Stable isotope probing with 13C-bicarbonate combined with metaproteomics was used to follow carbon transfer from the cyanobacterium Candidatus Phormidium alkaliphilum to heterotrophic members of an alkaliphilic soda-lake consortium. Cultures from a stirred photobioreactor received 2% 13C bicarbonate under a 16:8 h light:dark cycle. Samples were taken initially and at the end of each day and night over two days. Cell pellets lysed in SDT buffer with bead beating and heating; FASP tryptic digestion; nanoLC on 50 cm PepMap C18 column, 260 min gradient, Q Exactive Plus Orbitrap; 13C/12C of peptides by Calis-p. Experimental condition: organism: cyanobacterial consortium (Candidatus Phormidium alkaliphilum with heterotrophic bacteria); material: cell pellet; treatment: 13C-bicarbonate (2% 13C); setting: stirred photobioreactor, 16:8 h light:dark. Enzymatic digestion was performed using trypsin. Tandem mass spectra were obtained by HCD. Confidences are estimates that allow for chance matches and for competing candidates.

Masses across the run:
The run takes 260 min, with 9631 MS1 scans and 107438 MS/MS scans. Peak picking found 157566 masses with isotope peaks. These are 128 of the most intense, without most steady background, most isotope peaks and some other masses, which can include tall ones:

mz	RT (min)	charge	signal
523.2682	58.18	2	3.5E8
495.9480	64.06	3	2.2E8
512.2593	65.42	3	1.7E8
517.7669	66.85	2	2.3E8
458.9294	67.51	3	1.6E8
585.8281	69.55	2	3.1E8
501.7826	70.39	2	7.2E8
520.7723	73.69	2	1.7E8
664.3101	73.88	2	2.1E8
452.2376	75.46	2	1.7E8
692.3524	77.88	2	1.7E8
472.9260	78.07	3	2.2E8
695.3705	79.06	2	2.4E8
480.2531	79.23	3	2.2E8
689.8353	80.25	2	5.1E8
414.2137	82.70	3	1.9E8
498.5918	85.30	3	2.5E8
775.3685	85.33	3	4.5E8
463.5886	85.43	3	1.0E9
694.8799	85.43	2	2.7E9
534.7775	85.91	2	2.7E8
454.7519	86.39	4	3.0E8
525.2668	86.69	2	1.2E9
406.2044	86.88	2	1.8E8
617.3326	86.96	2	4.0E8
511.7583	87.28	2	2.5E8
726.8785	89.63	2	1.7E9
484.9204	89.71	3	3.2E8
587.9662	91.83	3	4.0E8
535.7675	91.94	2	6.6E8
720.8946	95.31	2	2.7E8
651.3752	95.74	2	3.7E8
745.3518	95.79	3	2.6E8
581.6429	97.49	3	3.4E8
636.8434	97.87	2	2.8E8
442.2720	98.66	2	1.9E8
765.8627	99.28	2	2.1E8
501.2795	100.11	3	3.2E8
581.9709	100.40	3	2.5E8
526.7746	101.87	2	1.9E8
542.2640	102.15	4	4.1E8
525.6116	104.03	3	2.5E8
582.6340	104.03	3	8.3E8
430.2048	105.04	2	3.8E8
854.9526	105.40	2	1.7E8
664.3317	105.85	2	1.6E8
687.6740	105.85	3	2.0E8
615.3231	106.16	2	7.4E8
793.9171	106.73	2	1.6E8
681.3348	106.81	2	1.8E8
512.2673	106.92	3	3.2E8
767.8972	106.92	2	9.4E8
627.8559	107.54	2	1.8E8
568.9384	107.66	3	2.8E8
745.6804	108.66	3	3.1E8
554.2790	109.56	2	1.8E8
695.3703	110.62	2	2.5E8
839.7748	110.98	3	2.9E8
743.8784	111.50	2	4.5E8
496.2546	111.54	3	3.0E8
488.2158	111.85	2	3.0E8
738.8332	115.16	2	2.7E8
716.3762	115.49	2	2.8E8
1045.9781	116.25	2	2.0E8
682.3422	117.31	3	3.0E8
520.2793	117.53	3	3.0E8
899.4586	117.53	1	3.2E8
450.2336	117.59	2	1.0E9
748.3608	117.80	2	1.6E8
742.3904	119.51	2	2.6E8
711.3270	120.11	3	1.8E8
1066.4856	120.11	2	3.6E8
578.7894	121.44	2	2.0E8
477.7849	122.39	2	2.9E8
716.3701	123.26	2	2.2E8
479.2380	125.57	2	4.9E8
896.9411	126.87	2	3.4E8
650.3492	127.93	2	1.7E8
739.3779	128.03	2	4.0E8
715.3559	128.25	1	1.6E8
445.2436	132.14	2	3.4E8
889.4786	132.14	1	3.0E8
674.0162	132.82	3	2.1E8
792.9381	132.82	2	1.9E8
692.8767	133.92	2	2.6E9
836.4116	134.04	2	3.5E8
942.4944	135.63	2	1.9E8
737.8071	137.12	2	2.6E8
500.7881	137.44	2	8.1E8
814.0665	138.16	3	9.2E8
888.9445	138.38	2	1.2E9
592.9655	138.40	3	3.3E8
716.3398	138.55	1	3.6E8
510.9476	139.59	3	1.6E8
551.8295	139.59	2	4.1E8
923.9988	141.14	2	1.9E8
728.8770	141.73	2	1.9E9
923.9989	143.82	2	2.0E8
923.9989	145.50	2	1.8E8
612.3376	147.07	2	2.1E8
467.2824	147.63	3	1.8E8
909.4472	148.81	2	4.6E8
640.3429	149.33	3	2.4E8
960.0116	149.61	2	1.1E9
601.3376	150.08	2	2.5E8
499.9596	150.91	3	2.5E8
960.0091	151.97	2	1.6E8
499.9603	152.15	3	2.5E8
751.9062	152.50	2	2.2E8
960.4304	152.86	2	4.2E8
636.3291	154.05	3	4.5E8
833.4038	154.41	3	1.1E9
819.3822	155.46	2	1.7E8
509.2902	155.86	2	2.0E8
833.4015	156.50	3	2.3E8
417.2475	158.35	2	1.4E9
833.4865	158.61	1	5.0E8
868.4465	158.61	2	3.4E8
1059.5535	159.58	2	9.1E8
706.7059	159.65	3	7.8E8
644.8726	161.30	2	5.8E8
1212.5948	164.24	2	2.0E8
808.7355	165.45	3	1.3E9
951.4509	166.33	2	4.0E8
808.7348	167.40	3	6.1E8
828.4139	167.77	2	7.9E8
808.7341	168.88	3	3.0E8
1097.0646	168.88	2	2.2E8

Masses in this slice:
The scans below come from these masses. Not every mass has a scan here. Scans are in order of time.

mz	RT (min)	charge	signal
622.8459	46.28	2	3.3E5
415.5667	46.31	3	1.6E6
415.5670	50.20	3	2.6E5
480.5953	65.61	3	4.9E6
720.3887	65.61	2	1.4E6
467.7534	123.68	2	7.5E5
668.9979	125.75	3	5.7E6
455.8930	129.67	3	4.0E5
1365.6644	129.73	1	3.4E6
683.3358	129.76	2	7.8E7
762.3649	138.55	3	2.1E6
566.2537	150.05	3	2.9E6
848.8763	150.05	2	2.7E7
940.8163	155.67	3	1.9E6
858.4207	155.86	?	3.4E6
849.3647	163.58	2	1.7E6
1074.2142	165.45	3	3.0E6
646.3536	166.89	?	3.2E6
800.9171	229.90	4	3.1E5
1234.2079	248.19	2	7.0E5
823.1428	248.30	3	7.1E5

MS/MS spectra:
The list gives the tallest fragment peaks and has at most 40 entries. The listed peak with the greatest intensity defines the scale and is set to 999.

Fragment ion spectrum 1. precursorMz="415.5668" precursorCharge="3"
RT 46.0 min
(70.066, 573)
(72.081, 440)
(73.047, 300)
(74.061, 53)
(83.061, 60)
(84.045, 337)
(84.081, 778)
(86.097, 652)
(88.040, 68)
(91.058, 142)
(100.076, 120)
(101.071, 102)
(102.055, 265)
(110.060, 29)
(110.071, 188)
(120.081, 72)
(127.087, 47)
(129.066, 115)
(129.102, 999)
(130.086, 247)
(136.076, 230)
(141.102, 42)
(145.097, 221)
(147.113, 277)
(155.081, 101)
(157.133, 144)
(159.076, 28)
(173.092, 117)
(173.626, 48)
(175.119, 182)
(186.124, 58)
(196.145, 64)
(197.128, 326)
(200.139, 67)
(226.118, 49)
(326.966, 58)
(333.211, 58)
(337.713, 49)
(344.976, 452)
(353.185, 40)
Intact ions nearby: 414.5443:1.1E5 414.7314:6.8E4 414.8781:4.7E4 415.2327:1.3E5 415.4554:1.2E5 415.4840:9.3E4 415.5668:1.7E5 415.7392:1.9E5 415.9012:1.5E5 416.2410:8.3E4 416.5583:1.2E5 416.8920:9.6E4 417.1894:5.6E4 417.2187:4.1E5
Peak identities: {"V immonium": 72.081, "y1²⁺": 74.061, "E-H2O immonium": 84.045, "K-NH3 immonium": 84.081, "L/I immonium": 86.097, "a1": 101.071, "E immonium": 102.055, "y1-H2O": 129.102, "y1-NH3": 130.086, "y1": 147.113, "y3": 333.211, "y7²⁺": 337.713, "b3-H2O": 353.185}
Top candidate: QIEEAGGKVSVK, 90%

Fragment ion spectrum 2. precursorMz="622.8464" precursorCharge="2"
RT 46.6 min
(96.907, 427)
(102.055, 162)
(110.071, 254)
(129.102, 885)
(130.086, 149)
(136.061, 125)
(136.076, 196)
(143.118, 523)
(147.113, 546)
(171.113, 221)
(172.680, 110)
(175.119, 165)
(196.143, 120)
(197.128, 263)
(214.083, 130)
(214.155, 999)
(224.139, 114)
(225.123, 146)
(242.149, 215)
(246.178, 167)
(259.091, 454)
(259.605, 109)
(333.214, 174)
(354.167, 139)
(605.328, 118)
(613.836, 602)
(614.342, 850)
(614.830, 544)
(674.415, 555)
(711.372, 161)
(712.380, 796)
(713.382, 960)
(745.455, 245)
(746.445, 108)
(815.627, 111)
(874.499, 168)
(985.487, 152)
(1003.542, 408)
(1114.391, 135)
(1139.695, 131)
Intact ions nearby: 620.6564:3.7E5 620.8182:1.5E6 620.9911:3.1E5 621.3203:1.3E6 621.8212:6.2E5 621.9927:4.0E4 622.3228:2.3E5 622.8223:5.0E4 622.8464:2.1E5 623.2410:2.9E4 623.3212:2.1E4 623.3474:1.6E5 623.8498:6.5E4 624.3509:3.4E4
Peak identities: {"E immonium": 102.055, "y1-H2O": 129.102, "y1-NH3": 130.086, "y1": 147.113, "a2": 214.155, "b2-H2O": 224.139, "b2-NH3": 225.123, "b2": 242.149, "y2": 246.178, "internal EE": 259.091, "y3": 333.214, "b3-NH3": 354.167, "p-H2O²⁺": 613.836, "p-H2O²⁺ isotope": 614.342, "y7": 674.415, "y8": 745.455, "y9": 874.499, "y10": 1003.542}
Top candidate: QIEEAGGKVSVK, 99%

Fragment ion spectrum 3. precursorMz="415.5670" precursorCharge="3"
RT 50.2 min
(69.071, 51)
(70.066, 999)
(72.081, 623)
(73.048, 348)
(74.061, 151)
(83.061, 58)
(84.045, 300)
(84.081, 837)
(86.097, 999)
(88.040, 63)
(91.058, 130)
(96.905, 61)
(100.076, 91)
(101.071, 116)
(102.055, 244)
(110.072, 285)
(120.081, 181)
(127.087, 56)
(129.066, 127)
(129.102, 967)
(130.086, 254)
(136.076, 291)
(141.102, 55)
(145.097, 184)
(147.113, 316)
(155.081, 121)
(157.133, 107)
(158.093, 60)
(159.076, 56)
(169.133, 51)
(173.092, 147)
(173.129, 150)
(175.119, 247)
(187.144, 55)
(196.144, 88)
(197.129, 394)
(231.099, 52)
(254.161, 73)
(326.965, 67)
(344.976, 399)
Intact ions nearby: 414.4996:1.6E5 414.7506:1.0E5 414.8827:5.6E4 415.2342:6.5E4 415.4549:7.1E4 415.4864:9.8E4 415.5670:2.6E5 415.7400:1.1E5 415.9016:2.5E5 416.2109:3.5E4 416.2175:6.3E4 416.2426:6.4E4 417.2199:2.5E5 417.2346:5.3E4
Peak identities: {"V immonium": 72.081, "y1²⁺": 74.061, "E-H2O immonium": 84.045, "K-NH3 immonium": 84.081, "L/I immonium": 86.097, "a1": 101.071, "E immonium": 102.055, "y1-H2O": 129.102, "y1-NH3": 130.086, "y1": 147.113}
Top candidate: QIEEAGGKVSVK, 60%

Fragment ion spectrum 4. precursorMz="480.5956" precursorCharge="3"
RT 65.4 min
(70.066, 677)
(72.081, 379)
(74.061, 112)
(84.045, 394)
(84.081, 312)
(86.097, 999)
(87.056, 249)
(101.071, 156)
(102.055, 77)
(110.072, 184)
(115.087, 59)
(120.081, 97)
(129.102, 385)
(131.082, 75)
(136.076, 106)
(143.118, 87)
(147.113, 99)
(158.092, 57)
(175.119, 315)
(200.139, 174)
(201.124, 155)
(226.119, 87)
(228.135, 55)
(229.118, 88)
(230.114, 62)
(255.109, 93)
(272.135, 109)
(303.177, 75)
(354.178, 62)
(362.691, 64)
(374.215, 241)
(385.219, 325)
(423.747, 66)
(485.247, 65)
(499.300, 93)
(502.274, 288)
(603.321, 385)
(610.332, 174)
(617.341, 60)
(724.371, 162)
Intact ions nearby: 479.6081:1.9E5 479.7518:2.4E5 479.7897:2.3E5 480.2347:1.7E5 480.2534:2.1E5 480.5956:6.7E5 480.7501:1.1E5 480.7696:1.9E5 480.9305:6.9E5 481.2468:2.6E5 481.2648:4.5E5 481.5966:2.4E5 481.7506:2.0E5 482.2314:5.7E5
Peak identities: {"P immonium": 70.066, "T immonium": 74.061, "Q-NH3 immonium": 84.045, "L/I immonium": 86.097, "N immonium": 87.056, "Q immonium": 101.071, "y1-NH3": 158.092, "y1": 175.119, "internal NL-CO": 200.139, "internal PQ": 226.119, "internal NL": 228.135, "internal TQ": 230.114, "b2-NH3": 255.109, "b2": 272.135, "y2": 303.177, "b6-NH3²⁺": 354.178, "b6²⁺": 362.691, "y3": 374.215, "b3": 385.219, "y4-NH3": 485.247, "y4": 502.274, "y5": 603.321, "b5": 610.332, "b6": 724.371}
Top candidate: DRLPQNLTQAQR, 99%

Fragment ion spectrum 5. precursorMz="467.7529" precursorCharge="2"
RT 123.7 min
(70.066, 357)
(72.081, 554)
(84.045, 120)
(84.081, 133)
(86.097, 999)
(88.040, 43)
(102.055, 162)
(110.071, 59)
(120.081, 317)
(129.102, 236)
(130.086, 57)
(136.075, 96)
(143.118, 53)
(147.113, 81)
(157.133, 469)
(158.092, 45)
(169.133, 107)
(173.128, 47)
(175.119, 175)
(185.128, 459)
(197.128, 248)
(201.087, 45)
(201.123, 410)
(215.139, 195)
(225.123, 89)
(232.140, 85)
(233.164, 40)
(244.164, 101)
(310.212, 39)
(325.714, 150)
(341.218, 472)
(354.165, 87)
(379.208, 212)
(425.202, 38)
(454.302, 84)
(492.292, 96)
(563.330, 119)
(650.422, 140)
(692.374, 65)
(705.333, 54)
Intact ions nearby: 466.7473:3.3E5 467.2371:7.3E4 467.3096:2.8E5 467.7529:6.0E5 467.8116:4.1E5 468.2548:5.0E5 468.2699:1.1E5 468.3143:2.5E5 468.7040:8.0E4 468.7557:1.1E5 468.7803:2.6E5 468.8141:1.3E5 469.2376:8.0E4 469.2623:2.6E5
Peak identities: {"E-H2O immonium": 84.045, "L/I immonium": 86.097, "a1": 102.055, "F immonium": 120.081, "y1-NH3": 158.092, "y1": 175.119, "a2": 215.139, "b2-H2O": 225.123, "y2": 232.140, "b3-H2O": 354.165, "y3": 379.208, "b4-H2O": 425.202, "y4": 492.292, "y5": 563.330, "y6": 692.374}
Top candidate: ELEAIFGR, 99%

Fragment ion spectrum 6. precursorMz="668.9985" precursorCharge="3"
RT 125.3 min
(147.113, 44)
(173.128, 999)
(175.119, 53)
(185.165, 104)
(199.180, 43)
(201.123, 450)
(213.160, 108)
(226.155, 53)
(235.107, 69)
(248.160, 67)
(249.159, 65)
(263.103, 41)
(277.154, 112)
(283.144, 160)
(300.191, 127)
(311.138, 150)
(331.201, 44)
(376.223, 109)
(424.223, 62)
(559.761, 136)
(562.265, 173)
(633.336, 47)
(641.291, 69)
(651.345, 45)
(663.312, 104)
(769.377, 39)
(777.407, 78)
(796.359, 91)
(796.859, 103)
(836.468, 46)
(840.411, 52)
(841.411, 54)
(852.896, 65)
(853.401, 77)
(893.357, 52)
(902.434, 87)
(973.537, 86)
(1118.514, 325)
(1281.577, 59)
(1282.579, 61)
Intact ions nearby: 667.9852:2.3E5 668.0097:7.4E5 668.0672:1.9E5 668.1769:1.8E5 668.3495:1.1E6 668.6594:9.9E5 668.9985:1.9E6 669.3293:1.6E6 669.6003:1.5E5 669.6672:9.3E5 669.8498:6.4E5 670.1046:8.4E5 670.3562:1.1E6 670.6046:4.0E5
Peak identities: {"y1": 147.113, "y2": 248.160, "b6-H2O": 633.336, "b6": 651.345, "p-NH3³⁺": 663.312, "y7": 769.377}
Top candidate: HLEAISLAAENSDYATATK, 60%

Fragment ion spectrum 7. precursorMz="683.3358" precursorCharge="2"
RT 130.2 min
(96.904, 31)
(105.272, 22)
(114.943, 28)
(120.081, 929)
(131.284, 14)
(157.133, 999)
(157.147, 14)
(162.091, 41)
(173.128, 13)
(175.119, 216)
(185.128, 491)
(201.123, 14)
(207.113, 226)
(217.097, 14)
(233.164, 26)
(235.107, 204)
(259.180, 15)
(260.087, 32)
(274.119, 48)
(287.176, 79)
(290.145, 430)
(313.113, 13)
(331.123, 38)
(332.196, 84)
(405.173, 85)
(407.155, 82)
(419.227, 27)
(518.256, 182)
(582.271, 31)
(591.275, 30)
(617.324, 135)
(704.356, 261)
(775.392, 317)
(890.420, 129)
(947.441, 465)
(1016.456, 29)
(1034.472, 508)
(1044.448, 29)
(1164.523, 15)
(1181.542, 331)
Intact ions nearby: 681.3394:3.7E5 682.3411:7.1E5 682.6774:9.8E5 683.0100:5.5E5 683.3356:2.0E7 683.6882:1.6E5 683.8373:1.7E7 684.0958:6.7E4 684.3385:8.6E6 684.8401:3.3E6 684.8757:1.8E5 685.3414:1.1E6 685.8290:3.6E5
Peak identities: {"F immonium": 120.081, "a2": 157.133, "y1": 175.119, "b2": 185.128, "internal FS-CO": 207.113, "internal FS-H2O": 217.097, "internal FS": 235.107, "internal SGD": 260.087, "y2": 290.145, "internal SGDA": 331.123, "b3": 332.196, "y3": 405.173, "internal FSGD": 407.155, "b4": 419.227, "y4": 518.256, "y11-H2O²⁺": 582.271, "b6": 591.275, "y5": 617.324, "y6": 704.356, "y7": 775.392, "y8": 890.420, "y9": 947.441, "y10-H2O": 1016.456, "y10": 1034.472, "y11-NH3": 1164.523, "y11": 1181.542}
Top candidate: AIFSGDASVLDDR, 99%

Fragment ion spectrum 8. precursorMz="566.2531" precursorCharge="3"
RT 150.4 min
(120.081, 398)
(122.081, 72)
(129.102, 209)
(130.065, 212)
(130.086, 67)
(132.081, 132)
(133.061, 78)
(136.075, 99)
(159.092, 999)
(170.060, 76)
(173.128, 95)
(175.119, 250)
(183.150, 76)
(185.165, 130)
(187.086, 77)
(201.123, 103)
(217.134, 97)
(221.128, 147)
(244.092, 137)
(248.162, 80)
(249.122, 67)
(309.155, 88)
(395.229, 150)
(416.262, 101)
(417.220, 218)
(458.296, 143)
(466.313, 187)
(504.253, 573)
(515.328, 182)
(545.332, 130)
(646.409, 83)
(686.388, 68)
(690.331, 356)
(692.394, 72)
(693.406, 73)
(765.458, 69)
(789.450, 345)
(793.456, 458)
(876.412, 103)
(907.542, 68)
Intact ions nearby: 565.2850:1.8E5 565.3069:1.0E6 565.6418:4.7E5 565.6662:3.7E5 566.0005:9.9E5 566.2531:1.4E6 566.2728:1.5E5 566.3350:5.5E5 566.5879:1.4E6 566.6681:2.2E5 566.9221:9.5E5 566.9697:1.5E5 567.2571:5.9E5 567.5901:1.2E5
Peak identities: {"F immonium": 120.081, "W immonium": 159.092, "y1": 175.119, "b2": 244.092, "y4": 417.220, "y5": 504.253, "y6": 690.331, "y7": 876.412}
Top candidate: DQQSSGFAWWSGNAR, 90%

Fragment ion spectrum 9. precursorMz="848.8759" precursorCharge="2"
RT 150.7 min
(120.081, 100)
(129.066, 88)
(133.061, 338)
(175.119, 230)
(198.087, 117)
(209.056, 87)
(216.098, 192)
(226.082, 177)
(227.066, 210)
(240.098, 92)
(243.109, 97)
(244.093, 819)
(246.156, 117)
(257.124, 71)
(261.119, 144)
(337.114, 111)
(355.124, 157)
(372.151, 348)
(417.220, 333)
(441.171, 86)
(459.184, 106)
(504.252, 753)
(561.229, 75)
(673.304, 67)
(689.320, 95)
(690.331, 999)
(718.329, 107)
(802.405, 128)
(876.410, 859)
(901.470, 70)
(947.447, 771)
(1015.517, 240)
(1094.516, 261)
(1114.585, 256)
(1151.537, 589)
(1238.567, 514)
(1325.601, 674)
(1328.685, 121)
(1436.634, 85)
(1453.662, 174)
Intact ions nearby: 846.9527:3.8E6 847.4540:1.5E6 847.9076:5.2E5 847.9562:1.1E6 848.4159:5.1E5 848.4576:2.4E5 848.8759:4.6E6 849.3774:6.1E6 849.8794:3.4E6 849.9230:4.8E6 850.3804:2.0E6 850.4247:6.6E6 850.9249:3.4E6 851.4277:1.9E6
Same neutral mass as scan 8, at another charge and at about the same time. Shared peaks include that scan's b2, y1, y4, y5, y6 and y7.
Peak identities: {"F immonium": 120.081, "y1": 175.119, "a2": 216.098, "b2-H2O": 226.082, "b2-NH3": 227.066, "internal GNA": 243.109, "b2": 244.093, "y2": 246.156, "internal QQ": 257.124, "b3-NH3": 355.124, "b3": 372.151, "y4": 417.220, "b4-H2O": 441.171, "b4": 459.184, "y5": 504.252, "y6-NH3": 673.304, "y6": 690.331, "y13-H2O²⁺": 718.329, "y7": 876.410, "y8": 947.447, "y9": 1094.516, "y10": 1151.537, "y11": 1238.567, "y12": 1325.601, "y13-NH3": 1436.634, "y13": 1453.662}
Top candidate: DQQSSGFAWWSGNAR, 99%

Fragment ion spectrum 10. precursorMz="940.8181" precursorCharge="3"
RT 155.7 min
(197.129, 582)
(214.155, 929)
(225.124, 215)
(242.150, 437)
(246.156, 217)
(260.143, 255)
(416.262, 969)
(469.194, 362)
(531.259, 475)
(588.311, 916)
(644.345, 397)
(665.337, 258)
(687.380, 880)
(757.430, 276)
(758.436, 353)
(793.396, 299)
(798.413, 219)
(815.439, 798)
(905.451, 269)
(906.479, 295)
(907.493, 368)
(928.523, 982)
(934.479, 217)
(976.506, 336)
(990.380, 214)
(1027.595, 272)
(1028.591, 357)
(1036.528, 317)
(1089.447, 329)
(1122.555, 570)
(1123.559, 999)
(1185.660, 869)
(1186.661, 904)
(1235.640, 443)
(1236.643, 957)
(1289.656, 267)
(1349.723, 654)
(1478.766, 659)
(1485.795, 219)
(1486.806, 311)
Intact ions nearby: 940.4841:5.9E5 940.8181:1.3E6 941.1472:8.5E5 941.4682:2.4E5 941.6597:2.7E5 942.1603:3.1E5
Peak identities: {"a2": 214.155, "b2-NH3": 225.124, "b2": 242.150, "y2": 246.156, "y4": 416.262, "b4-NH3": 469.194, "y6": 588.311, "y7": 687.380, "y8-NH3": 798.413, "y8": 815.439, "y9": 928.523, "p-NH3³⁺": 934.479, "y10": 1027.595, "y10 isotope": 1028.591, "b9-NH3": 1089.447, "y12": 1185.660, "y12 isotope": 1186.661, "y15": 1485.795, "y15 isotope": 1486.806}
Top candidate: QIEDYDQDVKVSNVGTVLQVGDGIAR with an M+2 precursor, 85%

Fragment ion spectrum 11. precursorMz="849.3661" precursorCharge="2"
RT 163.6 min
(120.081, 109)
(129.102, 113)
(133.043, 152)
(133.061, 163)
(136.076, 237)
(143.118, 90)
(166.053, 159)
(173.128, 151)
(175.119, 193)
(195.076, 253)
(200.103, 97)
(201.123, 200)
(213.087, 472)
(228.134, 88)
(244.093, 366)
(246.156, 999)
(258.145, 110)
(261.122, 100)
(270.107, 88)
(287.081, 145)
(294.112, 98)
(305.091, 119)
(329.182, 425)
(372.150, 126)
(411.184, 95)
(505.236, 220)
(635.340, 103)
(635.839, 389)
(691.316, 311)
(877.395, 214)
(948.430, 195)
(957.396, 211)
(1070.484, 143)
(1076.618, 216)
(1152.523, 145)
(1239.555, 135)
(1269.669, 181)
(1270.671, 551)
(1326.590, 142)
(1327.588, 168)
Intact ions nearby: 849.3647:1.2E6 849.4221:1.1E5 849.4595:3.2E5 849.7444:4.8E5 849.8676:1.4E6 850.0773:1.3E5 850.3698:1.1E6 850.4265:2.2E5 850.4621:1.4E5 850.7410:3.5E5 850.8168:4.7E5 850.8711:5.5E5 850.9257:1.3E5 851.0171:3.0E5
Relative to scan 8, this peptide measures about 0.98 Da heavier. Recurring here: scan 8's b2 and y1. Shifted by that mass: scan 8's y5 to 505.236, y6 to 691.316, y7 to 877.395.
Peak identities: {"F immonium": 120.081, "y1": 175.119, "b2": 244.093, "y2": 246.156, "b3": 372.150, "y5": 505.236, "y6": 691.316, "y7": 877.395, "y8": 948.430, "y10": 1152.523, "y11": 1239.555, "y12": 1326.590, "y12 isotope": 1327.588}
Top candidate: DQQSSGFAWWSGN[Deamidated]AR, 99%

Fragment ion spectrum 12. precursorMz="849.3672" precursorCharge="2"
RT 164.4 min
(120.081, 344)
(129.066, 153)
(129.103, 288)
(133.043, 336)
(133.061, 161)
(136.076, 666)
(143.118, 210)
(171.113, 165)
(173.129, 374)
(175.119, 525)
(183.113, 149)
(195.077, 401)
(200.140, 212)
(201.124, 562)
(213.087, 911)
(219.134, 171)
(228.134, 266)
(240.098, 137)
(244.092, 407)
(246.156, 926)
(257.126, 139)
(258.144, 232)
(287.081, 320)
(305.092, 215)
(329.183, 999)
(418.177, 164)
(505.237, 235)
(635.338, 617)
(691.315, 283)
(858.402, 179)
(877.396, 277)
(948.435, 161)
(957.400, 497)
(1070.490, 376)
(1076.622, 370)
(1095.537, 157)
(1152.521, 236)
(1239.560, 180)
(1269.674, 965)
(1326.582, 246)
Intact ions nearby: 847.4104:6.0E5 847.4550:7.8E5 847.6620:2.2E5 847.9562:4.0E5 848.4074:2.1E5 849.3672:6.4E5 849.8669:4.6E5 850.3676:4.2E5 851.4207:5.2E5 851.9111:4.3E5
The same precursor as scan 11. Recurring here: that scan's y2, y5, y6, y7, y8, y10, y11 and y12.
Peak identities: {"F immonium": 120.081, "y1": 175.119, "b2": 244.092, "y2": 246.156, "y5": 505.237, "y6": 691.315, "y7": 877.396, "y8": 948.435, "y10": 1152.521, "y11": 1239.560, "y12": 1326.582}
Top candidate: DQQSSGFAWWSGN[Deamidated]AR, 98%

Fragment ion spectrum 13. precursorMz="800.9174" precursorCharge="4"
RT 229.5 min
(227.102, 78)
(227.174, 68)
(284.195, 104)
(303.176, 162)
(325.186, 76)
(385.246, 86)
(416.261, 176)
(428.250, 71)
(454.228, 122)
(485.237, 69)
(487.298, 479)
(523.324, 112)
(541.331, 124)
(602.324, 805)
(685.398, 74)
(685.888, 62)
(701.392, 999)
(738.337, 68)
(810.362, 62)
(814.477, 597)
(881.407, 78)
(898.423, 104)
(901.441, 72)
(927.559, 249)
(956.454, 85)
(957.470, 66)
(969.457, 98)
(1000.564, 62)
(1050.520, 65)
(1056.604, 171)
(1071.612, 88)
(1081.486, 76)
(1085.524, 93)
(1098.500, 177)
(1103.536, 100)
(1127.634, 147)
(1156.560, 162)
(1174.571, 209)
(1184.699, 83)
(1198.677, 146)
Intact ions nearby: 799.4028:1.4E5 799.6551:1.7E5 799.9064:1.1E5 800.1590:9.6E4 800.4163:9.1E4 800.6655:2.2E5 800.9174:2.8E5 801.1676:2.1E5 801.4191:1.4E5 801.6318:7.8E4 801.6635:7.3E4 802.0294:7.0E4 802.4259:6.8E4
Peak identities: {"internal LL": 227.174, "b3": 284.195, "y2": 303.176, "internal PNL": 325.186, "b4": 385.246, "y3": 416.261, "internal PNLE": 454.228, "y4": 487.298, "b6-H2O": 523.324, "b6": 541.331, "y5": 602.324, "y13²⁺": 685.888, "y6": 701.392, "y7": 814.477, "y8": 927.559, "y9": 1056.604, "b12-H2O": 1085.524, "b12": 1103.536, "y10": 1127.634, "b13-H2O": 1156.560, "b13": 1174.571, "y11": 1198.677}
Top candidate: GLLTGVGDEGGFAPNLESNTAAAELLVDAIQR with an M+2 precursor, 95%

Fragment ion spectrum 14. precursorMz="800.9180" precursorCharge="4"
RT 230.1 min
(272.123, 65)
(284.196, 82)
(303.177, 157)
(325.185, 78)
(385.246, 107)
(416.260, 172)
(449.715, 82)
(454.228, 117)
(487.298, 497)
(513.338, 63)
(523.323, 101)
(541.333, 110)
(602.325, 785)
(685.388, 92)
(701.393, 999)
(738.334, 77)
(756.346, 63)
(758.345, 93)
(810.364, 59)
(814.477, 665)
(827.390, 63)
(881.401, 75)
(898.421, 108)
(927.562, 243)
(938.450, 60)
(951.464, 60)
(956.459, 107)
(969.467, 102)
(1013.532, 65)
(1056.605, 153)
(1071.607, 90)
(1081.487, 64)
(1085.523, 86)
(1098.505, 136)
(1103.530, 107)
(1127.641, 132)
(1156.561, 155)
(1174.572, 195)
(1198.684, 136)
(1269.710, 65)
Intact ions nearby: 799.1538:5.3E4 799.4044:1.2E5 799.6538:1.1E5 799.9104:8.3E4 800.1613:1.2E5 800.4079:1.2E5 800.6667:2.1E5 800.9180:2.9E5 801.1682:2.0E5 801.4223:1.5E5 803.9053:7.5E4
Peak identities: {"internal VGD": 272.123, "b3": 284.196, "y2": 303.177, "internal PNL": 325.185, "b4": 385.246, "y3": 416.260, "internal PNLE": 454.228, "y4": 487.298, "a6": 513.338, "b6-H2O": 523.323, "b6": 541.333, "y5": 602.325, "y6": 701.393, "y7": 814.477, "y8": 927.562, "b11-H2O": 938.450, "b11": 956.459, "y9": 1056.605, "b12-H2O": 1085.523, "b12": 1103.530, "y10": 1127.641, "b13-H2O": 1156.561, "b13": 1174.572, "y11": 1198.684, "y12": 1269.710}
Top candidate: GLLTGVGDEGGFAPNLESNTAAAELLVDAIQR with an M+2 precursor, 85%; or GLLTGVGDEGGFAPN[Deamidated]LESNTAAAELLVDAIQR with an M+1 precursor, 5%; or GLLTGVGDEGGFAPNLESN[Deamidated]TAAAELLVDAIQR with an M+1 precursor, 5%
Deamidation and a 13C precursor both add about 1 Da.

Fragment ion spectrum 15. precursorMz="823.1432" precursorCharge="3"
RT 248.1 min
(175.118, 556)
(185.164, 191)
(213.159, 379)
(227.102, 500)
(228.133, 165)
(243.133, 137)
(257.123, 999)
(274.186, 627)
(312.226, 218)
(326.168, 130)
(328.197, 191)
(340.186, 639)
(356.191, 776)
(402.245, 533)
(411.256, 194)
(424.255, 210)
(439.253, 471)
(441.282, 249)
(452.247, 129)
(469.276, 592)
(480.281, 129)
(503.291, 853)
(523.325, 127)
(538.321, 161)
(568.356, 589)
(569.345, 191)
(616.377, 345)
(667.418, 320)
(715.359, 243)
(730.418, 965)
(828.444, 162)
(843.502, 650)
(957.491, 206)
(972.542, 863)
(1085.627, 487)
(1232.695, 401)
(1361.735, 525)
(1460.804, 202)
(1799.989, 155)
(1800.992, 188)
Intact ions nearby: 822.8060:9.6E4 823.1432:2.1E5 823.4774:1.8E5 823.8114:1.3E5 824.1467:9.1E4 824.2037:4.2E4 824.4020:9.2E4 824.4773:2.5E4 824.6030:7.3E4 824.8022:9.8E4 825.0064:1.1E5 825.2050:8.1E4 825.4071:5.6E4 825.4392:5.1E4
Peak identities: {"y1": 175.118, "internal VL-CO": 185.164, "internal VL": 213.159, "internal PE": 227.102, "internal QV": 228.133, "internal EL": 243.133, "b3": 257.123, "y2": 274.186, "internal VLV": 312.226, "internal VPE": 326.168, "a4": 328.197, "internal PEL": 340.186, "b4": 356.191, "y3": 402.245, "internal VPEL": 439.253, "a5": 441.282, "b5-NH3": 452.247, "b5": 469.276, "y4": 503.291, "y5": 616.377, "b7": 667.418, "internal PELVEF": 715.359, "y6": 730.418, "y7": 843.502, "y8": 972.542, "y9": 1085.627, "y10": 1232.695, "y11": 1361.735, "y12": 1460.804, "y15": 1799.989, "y15 isotope": 1800.992}
Top candidate: GAQVLVVPELVEFLELNLTQVR with an M+1 precursor, 99%

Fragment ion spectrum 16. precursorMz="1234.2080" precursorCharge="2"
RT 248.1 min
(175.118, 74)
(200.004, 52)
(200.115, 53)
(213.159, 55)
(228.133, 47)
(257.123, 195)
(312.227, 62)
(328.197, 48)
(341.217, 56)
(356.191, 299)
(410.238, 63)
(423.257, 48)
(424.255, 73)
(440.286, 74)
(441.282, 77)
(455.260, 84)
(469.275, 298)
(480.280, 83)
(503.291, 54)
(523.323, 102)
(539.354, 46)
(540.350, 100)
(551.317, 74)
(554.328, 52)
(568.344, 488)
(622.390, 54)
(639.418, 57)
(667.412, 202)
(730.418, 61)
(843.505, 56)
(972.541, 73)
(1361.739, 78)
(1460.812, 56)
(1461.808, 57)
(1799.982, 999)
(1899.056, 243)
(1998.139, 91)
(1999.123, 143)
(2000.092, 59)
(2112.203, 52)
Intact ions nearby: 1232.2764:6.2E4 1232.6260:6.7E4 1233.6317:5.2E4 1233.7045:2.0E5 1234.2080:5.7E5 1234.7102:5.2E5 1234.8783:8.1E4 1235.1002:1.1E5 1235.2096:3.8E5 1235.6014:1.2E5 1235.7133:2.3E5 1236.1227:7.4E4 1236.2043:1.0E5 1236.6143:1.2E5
Peak identities: {"y1": 175.118, "internal VL": 213.159, "internal QV": 228.133, "b3": 257.123, "internal VLV": 312.227, "a4": 328.197, "internal QVL": 341.217, "b4": 356.191, "internal QVLV": 440.286, "a5": 441.282, "b5": 469.275, "y4": 503.291, "a6": 540.350, "b6-NH3": 551.317, "b6": 568.344, "a7": 639.418, "b7": 667.412, "y6": 730.418, "y7": 843.505, "y8": 972.541, "y11": 1361.739, "y12": 1460.812, "y12 isotope": 1461.808, "y15": 1799.982, "y16": 1899.056}
Top candidate: GAQVLVVPELVEFLELNLTQVR with an M+1 precursor, 99%

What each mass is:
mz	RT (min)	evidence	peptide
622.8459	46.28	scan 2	QIEEAGGKVSVK
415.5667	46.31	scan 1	QIEEAGGKVSVK
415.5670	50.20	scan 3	QIEEAGGKVSVK (uncertain)
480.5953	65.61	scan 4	DRLPQNLTQAQR
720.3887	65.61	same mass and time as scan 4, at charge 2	DRLPQNLTQAQR
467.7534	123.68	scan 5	ELEAIFGR
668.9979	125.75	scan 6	HLEAISLAAENSDYATATK (uncertain)
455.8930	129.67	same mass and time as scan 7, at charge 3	AIFSGDASVLDDR
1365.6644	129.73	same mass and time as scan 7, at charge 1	AIFSGDASVLDDR
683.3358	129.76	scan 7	AIFSGDASVLDDR
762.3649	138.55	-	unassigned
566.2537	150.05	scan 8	DQQSSGFAWWSGNAR
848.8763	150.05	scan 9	DQQSSGFAWWSGNAR
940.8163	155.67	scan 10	QIEDYDQDVKVSNVGTVLQVGDGIAR with an M+2 precursor
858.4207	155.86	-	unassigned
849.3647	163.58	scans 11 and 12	DQQSSGFAWWSGN[Deamidated]AR
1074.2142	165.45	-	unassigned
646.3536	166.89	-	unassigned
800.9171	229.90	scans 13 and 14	GLLTGVGDEGGFAPNLESNTAAAELLVDAIQR with an M+2 precursor
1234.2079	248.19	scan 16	GAQVLVVPELVEFLELNLTQVR with an M+1 precursor
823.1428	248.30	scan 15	GAQVLVVPELVEFLELNLTQVR with an M+1 precursor